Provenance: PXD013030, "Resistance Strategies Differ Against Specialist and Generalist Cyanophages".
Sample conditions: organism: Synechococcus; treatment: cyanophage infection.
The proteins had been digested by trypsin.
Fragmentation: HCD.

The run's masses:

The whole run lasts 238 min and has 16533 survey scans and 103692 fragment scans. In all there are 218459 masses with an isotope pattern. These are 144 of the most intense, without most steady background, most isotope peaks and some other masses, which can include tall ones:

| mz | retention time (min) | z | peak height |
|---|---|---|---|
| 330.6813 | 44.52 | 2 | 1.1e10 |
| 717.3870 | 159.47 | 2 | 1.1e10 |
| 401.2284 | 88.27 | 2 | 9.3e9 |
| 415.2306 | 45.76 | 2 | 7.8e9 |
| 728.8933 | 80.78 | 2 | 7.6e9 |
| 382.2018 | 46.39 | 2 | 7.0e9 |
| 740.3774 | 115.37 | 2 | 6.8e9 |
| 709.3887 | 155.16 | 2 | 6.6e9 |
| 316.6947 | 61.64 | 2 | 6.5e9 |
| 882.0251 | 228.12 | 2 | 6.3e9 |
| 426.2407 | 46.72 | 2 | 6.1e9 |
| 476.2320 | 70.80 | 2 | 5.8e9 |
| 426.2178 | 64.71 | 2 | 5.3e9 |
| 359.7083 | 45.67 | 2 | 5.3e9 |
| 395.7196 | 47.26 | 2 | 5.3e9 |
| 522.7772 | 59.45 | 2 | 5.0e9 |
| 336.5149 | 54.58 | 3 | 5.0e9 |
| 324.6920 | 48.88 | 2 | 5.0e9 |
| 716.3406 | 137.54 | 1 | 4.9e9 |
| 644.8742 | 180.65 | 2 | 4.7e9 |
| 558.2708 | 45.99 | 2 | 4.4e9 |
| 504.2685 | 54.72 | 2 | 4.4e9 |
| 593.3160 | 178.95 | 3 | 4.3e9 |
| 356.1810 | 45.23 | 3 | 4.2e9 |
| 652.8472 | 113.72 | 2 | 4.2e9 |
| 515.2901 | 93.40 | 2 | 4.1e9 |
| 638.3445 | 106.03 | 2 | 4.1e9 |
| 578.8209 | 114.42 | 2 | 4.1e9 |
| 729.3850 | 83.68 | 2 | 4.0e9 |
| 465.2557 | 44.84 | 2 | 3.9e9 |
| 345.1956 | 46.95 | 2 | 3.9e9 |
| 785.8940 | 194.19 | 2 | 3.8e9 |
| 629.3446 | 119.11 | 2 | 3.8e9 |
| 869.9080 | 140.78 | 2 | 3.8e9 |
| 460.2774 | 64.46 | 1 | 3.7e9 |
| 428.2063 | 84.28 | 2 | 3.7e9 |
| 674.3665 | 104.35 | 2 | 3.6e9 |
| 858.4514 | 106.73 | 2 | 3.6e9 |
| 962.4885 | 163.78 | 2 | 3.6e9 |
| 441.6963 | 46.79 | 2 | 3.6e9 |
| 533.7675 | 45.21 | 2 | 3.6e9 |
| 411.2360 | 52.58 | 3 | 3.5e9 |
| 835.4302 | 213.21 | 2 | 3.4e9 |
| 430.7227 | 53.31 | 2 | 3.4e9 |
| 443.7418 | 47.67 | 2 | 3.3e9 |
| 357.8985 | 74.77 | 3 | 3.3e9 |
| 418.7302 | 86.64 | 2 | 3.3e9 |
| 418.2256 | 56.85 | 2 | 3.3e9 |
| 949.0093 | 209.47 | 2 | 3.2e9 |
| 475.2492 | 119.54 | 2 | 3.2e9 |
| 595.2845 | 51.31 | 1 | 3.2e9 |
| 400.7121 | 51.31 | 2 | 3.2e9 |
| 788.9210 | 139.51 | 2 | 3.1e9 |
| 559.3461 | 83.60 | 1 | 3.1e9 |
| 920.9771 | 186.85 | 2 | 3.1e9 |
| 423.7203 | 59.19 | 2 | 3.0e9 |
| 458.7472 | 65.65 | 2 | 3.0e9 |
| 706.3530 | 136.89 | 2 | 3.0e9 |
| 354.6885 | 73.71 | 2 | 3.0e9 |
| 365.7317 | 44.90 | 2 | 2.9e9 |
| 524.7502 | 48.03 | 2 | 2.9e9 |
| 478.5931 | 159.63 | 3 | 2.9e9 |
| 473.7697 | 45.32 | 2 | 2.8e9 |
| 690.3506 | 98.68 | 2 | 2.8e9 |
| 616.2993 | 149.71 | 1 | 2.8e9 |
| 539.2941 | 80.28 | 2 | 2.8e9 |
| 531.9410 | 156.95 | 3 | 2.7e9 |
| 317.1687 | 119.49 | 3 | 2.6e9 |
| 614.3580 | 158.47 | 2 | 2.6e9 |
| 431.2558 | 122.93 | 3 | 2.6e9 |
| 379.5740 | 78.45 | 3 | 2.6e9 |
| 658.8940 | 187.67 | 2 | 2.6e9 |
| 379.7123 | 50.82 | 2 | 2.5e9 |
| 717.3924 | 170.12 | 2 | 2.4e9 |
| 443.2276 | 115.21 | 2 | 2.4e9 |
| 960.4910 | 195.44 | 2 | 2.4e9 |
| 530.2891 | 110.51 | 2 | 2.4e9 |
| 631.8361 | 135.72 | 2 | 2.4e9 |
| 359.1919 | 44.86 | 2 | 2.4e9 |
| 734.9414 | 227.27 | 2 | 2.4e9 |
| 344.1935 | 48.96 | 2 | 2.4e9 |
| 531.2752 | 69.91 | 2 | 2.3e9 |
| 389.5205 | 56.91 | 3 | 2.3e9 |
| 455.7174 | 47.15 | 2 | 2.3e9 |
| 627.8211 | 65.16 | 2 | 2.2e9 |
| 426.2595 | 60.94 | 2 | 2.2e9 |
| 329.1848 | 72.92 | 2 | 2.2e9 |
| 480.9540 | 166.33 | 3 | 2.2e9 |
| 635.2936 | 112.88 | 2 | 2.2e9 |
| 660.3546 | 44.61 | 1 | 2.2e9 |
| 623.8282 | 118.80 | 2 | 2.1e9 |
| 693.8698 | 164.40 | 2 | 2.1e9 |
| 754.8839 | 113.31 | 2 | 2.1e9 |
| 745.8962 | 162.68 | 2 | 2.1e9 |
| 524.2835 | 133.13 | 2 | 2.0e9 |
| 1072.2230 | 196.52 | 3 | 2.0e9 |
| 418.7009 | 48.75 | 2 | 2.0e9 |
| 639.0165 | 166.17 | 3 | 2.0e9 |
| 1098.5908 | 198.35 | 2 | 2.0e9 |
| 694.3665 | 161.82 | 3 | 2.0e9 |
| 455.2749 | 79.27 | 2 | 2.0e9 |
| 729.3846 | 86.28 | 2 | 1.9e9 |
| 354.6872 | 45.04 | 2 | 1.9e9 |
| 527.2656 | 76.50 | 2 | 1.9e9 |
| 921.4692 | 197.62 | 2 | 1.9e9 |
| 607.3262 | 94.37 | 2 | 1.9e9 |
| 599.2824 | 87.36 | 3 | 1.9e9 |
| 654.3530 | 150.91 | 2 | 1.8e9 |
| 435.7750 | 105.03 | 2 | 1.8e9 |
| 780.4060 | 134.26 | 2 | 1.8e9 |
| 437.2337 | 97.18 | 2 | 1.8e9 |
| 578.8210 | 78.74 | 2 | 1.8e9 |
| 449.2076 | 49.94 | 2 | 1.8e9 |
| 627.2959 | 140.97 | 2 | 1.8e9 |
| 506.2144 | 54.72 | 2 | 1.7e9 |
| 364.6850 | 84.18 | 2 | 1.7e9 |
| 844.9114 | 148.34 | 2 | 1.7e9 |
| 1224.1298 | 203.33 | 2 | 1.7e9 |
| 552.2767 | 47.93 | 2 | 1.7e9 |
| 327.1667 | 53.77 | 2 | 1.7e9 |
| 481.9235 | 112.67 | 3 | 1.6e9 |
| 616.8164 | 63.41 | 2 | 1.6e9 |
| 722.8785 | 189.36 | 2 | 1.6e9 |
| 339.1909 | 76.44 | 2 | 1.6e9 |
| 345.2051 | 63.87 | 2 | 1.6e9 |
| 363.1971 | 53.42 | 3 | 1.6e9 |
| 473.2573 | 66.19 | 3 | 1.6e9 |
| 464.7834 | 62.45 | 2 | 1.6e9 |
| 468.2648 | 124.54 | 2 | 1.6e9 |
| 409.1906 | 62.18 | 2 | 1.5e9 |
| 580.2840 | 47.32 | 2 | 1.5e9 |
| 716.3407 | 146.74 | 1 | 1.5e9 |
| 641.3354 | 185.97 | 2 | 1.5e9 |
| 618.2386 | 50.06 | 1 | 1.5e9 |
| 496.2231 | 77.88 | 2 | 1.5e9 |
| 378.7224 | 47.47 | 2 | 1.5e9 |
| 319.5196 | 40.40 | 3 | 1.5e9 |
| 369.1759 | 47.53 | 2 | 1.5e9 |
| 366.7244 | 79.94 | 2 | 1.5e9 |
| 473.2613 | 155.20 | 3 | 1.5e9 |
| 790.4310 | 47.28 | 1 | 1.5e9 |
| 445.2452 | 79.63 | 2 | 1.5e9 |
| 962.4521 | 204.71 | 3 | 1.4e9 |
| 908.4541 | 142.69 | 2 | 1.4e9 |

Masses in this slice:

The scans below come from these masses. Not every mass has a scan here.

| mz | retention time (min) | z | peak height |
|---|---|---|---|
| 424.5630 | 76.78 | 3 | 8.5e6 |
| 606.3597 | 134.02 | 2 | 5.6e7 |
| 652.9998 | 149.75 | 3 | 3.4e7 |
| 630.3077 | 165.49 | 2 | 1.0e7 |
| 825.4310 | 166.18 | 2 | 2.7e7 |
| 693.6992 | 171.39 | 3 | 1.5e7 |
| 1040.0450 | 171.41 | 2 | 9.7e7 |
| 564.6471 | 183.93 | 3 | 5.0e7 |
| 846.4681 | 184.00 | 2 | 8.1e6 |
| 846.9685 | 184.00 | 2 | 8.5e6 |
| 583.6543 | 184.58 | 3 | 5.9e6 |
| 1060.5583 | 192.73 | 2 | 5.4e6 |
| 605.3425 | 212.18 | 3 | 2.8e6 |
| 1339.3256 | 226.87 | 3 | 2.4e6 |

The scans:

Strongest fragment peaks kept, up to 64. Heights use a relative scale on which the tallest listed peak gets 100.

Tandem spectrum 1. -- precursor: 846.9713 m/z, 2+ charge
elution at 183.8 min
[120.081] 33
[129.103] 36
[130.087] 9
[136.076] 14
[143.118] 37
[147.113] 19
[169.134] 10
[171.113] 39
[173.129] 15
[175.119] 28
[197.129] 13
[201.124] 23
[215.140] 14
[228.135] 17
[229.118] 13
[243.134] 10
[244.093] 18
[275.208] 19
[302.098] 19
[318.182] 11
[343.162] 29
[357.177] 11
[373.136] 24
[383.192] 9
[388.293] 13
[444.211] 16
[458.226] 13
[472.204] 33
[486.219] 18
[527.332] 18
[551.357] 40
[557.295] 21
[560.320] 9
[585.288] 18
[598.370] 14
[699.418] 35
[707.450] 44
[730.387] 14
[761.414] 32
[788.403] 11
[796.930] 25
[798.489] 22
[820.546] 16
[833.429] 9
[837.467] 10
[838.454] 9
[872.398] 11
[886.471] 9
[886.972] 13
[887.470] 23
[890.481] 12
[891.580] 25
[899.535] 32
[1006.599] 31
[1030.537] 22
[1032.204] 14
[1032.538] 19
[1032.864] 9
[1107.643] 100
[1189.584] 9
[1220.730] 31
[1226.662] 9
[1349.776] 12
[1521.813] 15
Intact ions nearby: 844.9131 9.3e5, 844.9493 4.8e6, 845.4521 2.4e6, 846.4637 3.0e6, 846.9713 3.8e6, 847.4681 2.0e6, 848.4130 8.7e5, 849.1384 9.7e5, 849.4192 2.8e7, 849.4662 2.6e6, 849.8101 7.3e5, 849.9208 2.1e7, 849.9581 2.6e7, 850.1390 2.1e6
Assigned peaks:
  147.113 y1
  275.208 y2
  388.293 y3
  551.357 y4
  707.450 y6
  1006.599 y9
  1107.643 y10
  1220.730 y11
  1349.776 y12
  1521.813 y14
  761.414 y14++
  796.930 y15++
  171.113 b2
  228.135 b3
  343.162 b4
  472.204 b5
  585.288 b6
  872.398 b9
  129.103 y1-H2O
  130.087 y1-NH3
  143.118 a2
  444.211 a5
  557.295 a6
  837.467 precursor-H2O++
  197.129 int IT-H2O
  215.140 int IT
  243.134 int EI
  244.093 int AGD
  302.098 int GDE
  357.177 int DAIG
  373.136 int AGDE
  136.076 imm(Y)
Candidates, best first:
1. VAGDEITDAIGVYLKK via the M+1 peak (0.99)

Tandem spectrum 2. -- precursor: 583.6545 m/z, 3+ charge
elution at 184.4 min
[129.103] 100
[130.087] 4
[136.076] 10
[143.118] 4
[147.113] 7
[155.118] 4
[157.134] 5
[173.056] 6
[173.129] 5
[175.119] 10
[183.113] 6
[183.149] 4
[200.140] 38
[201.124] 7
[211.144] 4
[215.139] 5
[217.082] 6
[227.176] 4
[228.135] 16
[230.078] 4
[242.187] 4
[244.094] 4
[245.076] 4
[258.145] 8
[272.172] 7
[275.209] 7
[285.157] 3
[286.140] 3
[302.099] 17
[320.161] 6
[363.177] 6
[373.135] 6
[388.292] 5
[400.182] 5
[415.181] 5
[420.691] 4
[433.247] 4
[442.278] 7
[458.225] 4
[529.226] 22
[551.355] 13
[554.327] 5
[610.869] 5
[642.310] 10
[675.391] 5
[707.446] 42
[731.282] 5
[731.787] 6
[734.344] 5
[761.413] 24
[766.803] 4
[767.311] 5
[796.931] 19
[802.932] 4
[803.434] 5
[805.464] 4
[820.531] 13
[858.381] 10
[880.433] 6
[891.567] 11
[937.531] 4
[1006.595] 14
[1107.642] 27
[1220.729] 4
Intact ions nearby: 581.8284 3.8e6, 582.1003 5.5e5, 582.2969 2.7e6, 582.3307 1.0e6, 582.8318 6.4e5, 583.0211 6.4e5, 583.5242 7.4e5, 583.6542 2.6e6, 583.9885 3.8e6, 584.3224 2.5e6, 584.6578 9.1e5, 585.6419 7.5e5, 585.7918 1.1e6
Assigned peaks:
  147.113 y1
  275.209 y2
  388.292 y3
  551.355 y4
  707.446 y6
  820.531 y7
  891.567 y8
  1006.595 y9
  1107.642 y10
  554.327 y10++
  1220.729 y11
  610.869 y11++
  675.391 y12++
  761.413 y14++
  796.931 y15++
  228.135 b2
  285.157 b3
  400.182 b4
  529.226 b5
  642.310 b6
  858.381 b8
  130.087 y1-NH3
  129.103 a1
  200.140 a2
  173.056 int GD
  215.139 int IT
  217.082 int TD
  242.187 int LK
  244.094 int AGD
  245.076 int DE
  302.099 int GDE
  320.161 int GVY
  373.135 int AGDE
  415.181 int GDEI
  433.247 int IGVY
  136.076 imm(Y)
Candidates, best first:
1. (+57.02)-VAGDEITDAIGVYLKK (0.85)
2. anything else (0.15)

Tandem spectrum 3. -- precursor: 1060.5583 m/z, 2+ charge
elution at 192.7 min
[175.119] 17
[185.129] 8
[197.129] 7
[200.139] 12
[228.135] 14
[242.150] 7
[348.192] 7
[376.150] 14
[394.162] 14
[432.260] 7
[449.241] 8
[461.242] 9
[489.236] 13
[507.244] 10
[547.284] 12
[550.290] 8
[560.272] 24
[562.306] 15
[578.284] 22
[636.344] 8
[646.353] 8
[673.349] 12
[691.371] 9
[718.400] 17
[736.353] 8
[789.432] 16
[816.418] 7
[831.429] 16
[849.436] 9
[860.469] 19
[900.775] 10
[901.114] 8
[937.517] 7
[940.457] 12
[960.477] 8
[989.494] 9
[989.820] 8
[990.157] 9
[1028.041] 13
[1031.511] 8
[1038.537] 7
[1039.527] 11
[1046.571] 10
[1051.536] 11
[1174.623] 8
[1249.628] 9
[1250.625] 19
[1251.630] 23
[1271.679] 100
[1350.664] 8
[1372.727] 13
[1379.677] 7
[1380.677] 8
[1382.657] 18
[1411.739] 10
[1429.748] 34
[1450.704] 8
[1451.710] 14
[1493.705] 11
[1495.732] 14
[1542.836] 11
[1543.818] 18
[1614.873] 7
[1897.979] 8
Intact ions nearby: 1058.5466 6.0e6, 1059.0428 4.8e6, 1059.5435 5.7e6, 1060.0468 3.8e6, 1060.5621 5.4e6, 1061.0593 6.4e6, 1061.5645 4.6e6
Assigned peaks:
  562.306 y4
  718.400 y6
  789.432 y7
  860.469 y8
  1046.571 y10
  1174.623 y12
  1271.679 y13
  636.344 y13++
  1372.727 y14
  1429.748 y15
  1542.836 y16
  394.162 b3
  507.244 b4
  578.284 b5
  691.371 b6
  849.436 b8
  1411.739 y15-H2O
  376.150 b3-H2O
  489.236 b4-H2O
  560.272 b5-H2O
  673.349 b6-H2O
  831.429 b8-H2O
  550.290 a5
  185.129 int LA
  200.139 int NL-CO
  228.135 int NL
  242.150 int ALG
  348.192 int YLA
  449.241 int TYLA
Candidates, best first:
1. ETYLALGTPGASVAAGVNLM(+57.02)K (0.70)
2. anything else (0.30)

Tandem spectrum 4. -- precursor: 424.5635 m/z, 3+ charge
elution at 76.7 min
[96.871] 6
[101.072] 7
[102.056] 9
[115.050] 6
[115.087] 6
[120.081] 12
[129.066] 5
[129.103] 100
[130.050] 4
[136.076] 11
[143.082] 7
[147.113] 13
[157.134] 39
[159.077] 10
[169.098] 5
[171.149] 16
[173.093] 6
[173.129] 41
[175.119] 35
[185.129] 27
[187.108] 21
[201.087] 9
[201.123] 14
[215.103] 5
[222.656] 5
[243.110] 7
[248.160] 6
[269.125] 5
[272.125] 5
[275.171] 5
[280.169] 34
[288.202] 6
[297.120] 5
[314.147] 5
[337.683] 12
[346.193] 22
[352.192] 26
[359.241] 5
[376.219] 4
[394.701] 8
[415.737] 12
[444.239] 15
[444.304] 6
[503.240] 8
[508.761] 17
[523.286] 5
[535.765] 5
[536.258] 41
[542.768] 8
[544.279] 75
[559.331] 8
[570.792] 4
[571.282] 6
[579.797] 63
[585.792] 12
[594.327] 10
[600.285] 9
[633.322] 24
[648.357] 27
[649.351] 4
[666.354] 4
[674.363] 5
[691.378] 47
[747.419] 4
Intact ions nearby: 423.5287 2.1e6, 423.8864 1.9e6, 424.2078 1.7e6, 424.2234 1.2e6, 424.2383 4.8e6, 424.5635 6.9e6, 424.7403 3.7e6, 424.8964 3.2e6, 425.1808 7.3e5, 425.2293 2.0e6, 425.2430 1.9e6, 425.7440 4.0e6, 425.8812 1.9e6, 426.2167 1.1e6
Assigned peaks:
  175.119 y1
  288.202 y2
  444.304 y3
  222.656 y3++
  559.331 y4
  280.169 y4++
  674.363 y5
  337.683 y5++
  394.701 y6++
  444.239 y7++
  508.761 y8++
  544.279 y9++
  579.797 y10++
  185.129 b2
  535.765 y9-NH3++
  570.792 y10-H2O++
  571.282 y10-NH3++
  157.134 a2
  272.125 int AAE
  102.056 imm(E)
Candidates, best first:
1. LAAEVNN(+0.98)DRIR (0.98)

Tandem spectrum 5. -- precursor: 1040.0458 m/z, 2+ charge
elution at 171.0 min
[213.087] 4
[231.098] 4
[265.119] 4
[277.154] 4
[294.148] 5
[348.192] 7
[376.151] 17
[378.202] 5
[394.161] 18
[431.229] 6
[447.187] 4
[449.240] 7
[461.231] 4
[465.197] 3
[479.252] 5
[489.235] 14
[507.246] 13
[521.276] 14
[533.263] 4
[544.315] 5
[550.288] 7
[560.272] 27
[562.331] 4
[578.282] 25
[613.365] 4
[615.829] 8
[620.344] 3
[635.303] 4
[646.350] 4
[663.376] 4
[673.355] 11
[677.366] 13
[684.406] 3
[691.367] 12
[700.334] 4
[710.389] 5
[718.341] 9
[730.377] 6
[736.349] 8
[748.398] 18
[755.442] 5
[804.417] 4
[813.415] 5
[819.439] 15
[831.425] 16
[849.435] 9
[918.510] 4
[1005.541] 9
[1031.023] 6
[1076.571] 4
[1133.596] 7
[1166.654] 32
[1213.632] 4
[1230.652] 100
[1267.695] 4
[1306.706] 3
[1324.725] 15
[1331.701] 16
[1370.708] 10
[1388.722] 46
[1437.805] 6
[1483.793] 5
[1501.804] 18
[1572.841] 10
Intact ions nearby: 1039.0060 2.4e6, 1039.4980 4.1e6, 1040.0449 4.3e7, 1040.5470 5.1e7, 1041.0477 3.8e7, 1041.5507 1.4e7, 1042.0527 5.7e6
Assigned peaks:
  294.148 y2
  521.276 y4
  620.344 y5
  677.366 y6
  819.439 y8
  918.510 y9
  1005.541 y10
  1076.571 y11
  1133.596 y12
  1230.652 y13
  615.829 y13++
  1388.722 y15
  1501.804 y16
  1572.841 y17
  231.098 b2
  394.161 b3
  507.246 b4
  578.282 b5
  691.367 b6
  849.435 b8
  613.365 y6-CH4SO
  684.406 y7-CH4SO
  755.442 y8-CH4SO
  1166.654 y13-CH4SO
  1213.632 y13-NH3
  1267.695 y14-CH4SO
  1324.725 y15-CH4SO
  1370.708 y15-H2O
  1437.805 y16-CH4SO
  1483.793 y16-H2O
  213.087 b2-H2O
  376.151 b3-H2O
  489.235 b4-H2O
  560.272 b5-H2O
  673.355 b6-H2O
  730.377 b7-H2O
  831.425 b8-H2O
  479.252 a4
  550.288 a5
  663.376 a6
  265.119 int TY
  277.154 int YL
  348.192 int YLA
  378.202 int TYL
  449.240 int TYLA
Candidates, best first:
1. ETYLALGTPGASVAAGVNLM(+15.99)K (0.99)

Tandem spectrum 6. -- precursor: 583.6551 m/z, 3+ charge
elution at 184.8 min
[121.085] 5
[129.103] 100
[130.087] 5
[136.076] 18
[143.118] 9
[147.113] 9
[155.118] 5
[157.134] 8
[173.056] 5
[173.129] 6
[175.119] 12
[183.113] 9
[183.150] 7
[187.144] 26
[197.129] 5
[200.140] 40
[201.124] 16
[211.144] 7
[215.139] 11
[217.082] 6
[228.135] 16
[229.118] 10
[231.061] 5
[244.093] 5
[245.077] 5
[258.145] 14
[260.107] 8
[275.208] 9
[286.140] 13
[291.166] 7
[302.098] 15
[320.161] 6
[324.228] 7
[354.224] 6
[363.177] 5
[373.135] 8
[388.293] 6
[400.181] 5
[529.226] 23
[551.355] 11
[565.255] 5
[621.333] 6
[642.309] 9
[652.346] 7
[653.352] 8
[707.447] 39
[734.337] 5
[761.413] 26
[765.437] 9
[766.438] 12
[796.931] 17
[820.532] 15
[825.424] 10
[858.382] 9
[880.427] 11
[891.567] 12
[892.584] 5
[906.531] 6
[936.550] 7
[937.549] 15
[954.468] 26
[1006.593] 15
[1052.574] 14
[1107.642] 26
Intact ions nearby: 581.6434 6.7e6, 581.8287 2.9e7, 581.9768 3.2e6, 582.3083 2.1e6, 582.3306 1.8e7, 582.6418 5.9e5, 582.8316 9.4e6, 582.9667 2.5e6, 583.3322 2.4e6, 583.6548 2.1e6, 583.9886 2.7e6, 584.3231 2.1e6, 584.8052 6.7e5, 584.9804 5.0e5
The same precursor as scan 2 and at about the same time. The peaks in common include that scan's y4, y6, y7, y8, y9, y10, y14++ and y15++.
Assigned peaks:
  147.113 y1
  275.208 y2
  388.293 y3
  551.355 y4
  707.447 y6
  354.224 y6++
  820.532 y7
  891.567 y8
  1006.593 y9
  1107.642 y10
  761.413 y14++
  796.931 y15++
  228.135 b2
  400.181 b4
  529.226 b5
  642.309 b6
  858.382 b8
  130.087 y1-NH3
  129.103 a1
  200.140 a2
  173.056 int GD
  187.144 int IT-CO
  197.129 int IT-H2O
  215.139 int IT
  217.082 int TD
  244.093 int AGD
  245.077 int DE
  302.098 int GDE
  320.161 int GVY
  373.135 int AGDE
  136.076 imm(Y)
Candidates, best first:
1. (+57.02)-VAGDEITDAIGVYLKK (0.90)

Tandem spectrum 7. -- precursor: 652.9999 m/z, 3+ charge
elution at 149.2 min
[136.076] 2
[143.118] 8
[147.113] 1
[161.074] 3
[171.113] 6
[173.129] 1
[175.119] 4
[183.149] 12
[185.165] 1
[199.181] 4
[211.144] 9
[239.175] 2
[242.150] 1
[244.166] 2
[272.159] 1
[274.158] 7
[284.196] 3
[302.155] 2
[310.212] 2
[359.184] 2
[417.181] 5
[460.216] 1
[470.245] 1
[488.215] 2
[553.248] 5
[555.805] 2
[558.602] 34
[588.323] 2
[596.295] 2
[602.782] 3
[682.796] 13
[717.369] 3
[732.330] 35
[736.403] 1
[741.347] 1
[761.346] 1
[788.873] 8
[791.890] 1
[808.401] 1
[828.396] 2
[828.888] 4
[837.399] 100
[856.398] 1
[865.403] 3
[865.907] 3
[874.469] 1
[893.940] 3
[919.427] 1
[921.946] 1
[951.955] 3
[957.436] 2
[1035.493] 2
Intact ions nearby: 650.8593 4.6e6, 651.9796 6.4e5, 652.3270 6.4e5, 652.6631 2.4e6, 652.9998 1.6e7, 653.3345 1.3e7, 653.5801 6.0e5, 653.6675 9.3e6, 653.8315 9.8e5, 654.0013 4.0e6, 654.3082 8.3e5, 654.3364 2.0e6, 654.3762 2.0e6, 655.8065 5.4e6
Assigned peaks:
  175.119 y1
  588.323 y4
  717.369 y5
  359.184 y5++
  919.427 y7
  460.216 y7++
  553.248 y9++
  602.782 y10++
  682.796 y11++
  732.330 y12++
  788.873 y13++
  837.399 y14++
  558.602 y14+++
  893.940 y15++
  596.295 y15+++
  171.113 b2
  284.196 b3
  828.396 y14-H2O++
  828.888 y14-NH3++
  143.118 a2
  183.149 int IP-CO
  211.144 int IP
  310.212 int PIV
  470.245 int PIVC(+57.02)
Candidates, best first:
1. GLIPIVC(+57.02)VGESDEQRER (0.99)

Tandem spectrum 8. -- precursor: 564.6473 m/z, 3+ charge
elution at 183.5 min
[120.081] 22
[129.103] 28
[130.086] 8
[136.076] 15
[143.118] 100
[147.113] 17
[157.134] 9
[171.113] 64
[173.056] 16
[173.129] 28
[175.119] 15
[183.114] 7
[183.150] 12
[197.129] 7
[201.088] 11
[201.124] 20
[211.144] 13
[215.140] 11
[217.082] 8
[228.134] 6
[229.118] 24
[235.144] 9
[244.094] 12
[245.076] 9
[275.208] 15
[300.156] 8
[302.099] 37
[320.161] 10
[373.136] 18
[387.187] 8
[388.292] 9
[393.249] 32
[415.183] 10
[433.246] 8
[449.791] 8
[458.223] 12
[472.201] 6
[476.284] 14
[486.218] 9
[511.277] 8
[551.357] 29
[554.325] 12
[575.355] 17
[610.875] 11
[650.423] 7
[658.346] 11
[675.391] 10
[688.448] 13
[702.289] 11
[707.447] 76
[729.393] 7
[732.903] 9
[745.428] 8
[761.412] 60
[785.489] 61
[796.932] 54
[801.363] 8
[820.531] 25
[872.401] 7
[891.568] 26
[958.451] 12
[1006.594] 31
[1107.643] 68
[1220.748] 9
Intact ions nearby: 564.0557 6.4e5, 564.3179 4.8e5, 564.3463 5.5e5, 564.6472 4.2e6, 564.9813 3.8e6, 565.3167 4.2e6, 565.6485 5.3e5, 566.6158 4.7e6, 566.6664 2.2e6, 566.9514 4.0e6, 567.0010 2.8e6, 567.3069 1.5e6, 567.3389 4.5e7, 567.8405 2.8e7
Against scan 2, this peptide measures about 57.02 Da lighter. The peaks in common include that scan's y7, y8, y9, y10, y10++, y12++, y14++ and y15++. Moved by the same mass: that scan's b2 to 171.113, b3 to 228.134, b5 to 472.201, b8 to 801.363.
Assigned peaks:
  147.113 y1
  275.208 y2
  388.292 y3
  551.357 y4
  650.423 y5
  707.447 y6
  820.531 y7
  891.568 y8
  1006.594 y9
  1107.643 y10
  554.325 y10++
  675.391 y12++
  732.903 y13++
  761.412 y14++
  796.932 y15++
  171.113 b2
  228.134 b3
  472.201 b5
  801.363 b8
  872.401 b9
  129.103 y1-H2O
  130.086 y1-NH3
  143.118 a2
  173.056 int GD
  197.129 int IT-H2O
  215.140 int IT
  217.082 int TD
  244.094 int AGD
  245.076 int DE
  300.156 int DAI
  302.099 int GDE
  320.161 int GVY
  373.136 int AGDE
  415.183 int GDEI
  433.246 int IGVY
  136.076 imm(Y)
Candidates, best first:
1. VAGDEITDAIGVYLKK (0.99)

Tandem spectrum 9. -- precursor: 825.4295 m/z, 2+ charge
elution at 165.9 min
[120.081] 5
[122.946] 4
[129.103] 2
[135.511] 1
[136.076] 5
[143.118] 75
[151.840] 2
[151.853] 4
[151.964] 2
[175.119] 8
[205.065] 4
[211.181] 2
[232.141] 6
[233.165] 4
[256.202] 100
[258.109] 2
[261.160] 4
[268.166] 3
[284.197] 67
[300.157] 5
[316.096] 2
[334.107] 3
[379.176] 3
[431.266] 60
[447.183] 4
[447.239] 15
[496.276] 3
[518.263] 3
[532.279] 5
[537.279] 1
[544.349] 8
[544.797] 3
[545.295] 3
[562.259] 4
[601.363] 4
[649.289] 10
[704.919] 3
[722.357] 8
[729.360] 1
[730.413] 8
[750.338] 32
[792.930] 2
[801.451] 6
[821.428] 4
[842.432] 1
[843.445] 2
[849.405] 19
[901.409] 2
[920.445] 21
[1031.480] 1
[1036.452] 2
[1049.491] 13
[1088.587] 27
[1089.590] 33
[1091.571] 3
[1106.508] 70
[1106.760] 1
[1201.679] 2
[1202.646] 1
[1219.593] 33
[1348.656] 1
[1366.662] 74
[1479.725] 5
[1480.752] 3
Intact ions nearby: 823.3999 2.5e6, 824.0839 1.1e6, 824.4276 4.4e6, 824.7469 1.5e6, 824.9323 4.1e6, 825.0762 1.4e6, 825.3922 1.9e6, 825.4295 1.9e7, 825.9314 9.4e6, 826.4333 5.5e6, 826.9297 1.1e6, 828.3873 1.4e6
Assigned peaks:
  175.119 y1
  562.259 y5
  649.289 y6
  750.338 y7
  849.405 y8
  920.445 y9
  1049.491 y10
  1106.508 y11
  1219.593 y12
  1366.662 y13
  284.197 b2
  431.266 b3
  544.349 b4
  730.413 b6
  801.451 b7
  1031.480 y10-H2O
  1348.656 y13-H2O
  143.118 a1
  256.202 a2
  233.165 int IF-CO
  258.109 int GEA
  261.160 int IF
  300.157 int LGE
  120.081 imm(F)
Candidates, best first:
1. (+57.02)-IIFLGEAVTSDSANR (0.70)
2. anything else (0.30)

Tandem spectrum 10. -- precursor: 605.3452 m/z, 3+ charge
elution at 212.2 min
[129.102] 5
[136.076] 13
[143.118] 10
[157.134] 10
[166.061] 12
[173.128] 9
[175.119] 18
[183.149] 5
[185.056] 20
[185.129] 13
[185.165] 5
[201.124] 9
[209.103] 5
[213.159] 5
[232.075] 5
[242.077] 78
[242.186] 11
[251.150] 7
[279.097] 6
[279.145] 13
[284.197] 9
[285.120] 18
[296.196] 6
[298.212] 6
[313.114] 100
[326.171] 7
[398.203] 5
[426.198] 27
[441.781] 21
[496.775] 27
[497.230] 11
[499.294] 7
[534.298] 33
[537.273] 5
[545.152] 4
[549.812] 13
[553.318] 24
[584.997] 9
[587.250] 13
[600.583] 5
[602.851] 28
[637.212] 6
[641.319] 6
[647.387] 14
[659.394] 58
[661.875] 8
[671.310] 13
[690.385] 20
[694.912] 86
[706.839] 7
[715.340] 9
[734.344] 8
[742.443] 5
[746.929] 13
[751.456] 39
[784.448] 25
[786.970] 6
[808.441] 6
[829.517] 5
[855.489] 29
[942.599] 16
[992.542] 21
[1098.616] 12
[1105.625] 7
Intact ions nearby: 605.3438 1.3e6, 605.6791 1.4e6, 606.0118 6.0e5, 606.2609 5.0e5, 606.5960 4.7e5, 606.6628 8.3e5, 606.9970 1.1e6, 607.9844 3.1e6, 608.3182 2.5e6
Assigned peaks:
  175.119 y1
  534.298 y4
  647.387 y5
  784.448 y6
  855.489 y7
  992.542 y8
  496.775 y8++
  1105.625 y9
  553.318 y9++
  602.851 y10++
  659.394 y11++
  694.912 y12++
  751.456 y13++
  786.970 y14++
  185.056 b2
  242.077 b3
  313.114 b4
  426.198 b5
  285.120 a4
  398.203 a5
  157.134 int AL-CO
  185.129 int AL
  185.165 int LV-CO
  209.103 int HA
  213.159 int LV
  251.150 int LH
  284.197 int ALV
  298.212 int LAL
  136.076 imm(Y)
Candidates, best first:
1. SN(-17.03)GALALVLHAHLPYVR (0.75)
2. anything else (0.25)

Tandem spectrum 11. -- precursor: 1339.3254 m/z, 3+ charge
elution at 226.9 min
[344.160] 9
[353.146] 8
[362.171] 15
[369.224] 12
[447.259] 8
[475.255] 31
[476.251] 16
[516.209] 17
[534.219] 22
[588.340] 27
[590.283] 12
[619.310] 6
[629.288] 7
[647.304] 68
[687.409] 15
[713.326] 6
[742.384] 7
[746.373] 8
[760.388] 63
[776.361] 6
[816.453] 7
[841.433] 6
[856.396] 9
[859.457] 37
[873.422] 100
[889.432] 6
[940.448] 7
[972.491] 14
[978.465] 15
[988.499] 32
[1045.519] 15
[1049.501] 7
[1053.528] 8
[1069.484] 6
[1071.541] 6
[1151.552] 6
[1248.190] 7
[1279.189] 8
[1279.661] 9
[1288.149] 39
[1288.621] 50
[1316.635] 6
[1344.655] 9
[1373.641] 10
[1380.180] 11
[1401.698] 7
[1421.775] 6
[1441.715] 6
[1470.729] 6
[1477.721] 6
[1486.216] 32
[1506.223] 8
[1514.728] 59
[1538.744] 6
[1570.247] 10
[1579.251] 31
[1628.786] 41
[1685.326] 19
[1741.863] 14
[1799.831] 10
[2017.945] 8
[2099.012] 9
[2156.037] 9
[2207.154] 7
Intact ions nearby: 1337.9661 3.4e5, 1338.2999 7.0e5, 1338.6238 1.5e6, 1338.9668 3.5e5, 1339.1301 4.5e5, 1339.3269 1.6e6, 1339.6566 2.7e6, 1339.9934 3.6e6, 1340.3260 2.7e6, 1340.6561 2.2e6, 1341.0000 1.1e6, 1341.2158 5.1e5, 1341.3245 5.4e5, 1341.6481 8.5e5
Assigned peaks:
  476.251 y5
  590.283 y6
  776.361 y7
  873.422 y8
  972.491 y9
  1288.621 y12
  1401.698 y13
  1538.744 y14
  1799.831 y16
  1049.501 y19++
  1344.655 y25++
  1380.180 y26++
  1486.216 y28++
  1514.728 y29++
  1579.251 y30++
  1628.786 y31++
  1685.326 y32++
  1741.863 y33++
  534.219 b5
  647.304 b6
  760.388 b7
  859.457 b8
  988.499 b9
  1045.519 b10
  1441.715 b14
  856.396 y8-NH3
  1506.223 y29-NH3++
  1570.247 y30-H2O++
  353.146 b4-H2O
  516.209 b5-H2O
  629.288 b6-H2O
  742.384 b7-H2O
  619.310 a6
  344.160 int PTY-H2O
  362.171 int PTY
  475.255 int PTYL
  588.340 int PTYLI
  687.409 int PTYLIV
Candidates, best first:
1. GDPTYLIVEGPDAIGSYGINAIC(+57.02)THLGC(+57.02)VVPWNSGANK (0.90)

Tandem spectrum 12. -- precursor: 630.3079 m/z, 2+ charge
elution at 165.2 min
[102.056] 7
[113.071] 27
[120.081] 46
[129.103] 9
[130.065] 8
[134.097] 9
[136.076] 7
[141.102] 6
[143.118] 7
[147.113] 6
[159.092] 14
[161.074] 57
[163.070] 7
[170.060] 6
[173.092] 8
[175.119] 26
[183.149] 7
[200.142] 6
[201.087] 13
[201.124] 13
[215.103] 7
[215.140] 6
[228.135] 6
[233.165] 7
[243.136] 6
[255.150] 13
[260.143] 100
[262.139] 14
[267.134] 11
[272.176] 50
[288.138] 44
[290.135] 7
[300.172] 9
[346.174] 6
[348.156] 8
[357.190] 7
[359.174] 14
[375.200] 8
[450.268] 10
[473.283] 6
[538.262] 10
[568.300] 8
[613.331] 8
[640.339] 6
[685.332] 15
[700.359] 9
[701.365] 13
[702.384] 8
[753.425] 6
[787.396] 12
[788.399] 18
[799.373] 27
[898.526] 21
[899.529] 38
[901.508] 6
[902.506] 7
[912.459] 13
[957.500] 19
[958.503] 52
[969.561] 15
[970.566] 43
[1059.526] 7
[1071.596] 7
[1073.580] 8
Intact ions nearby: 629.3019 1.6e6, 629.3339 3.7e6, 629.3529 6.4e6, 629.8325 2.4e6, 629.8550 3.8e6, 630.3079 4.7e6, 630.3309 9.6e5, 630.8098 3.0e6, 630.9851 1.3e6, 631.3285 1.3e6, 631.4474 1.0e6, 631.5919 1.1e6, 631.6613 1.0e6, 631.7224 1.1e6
Assigned peaks:
  175.119 y1
  375.200 y3
  538.262 y4
  685.332 y5
  799.373 y6
  912.459 y7
  1059.526 y8
  201.087 b2
  348.156 b3
  357.190 y3-H2O
  102.056 a1
  173.092 a2
  120.081 imm(F)
  136.076 imm(Y)
Candidates, best first:
1. EAFLNFYAER (0.99)

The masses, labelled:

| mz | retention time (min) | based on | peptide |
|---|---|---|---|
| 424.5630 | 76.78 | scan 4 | LAAEVNN(+0.98)DRIR |
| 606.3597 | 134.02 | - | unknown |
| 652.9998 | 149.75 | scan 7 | GLIPIVC(+57.02)VGESDEQRER |
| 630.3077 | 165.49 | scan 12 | EAFLNFYAER |
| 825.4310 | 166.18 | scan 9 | (+57.02)-IIFLGEAVTSDSANR (uncertain) |
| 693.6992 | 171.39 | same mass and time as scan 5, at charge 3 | ETYLALGTPGASVAAGVNLM(+15.99)K |
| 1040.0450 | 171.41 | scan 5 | ETYLALGTPGASVAAGVNLM(+15.99)K |
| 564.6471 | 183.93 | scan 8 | VAGDEITDAIGVYLKK |
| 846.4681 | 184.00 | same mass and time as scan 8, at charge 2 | VAGDEITDAIGVYLKK |
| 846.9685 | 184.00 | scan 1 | VAGDEITDAIGVYLKK via the M+1 peak |
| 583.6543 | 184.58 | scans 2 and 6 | (+57.02)-VAGDEITDAIGVYLKK |
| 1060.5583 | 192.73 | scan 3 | ETYLALGTPGASVAAGVNLM(+57.02)K (uncertain) |
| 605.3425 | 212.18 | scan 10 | SN(-17.03)GALALVLHAHLPYVR (uncertain) |
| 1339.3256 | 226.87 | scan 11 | GDPTYLIVEGPDAIGSYGINAIC(+57.02)THLGC(+57.02)VVPWNSGANK |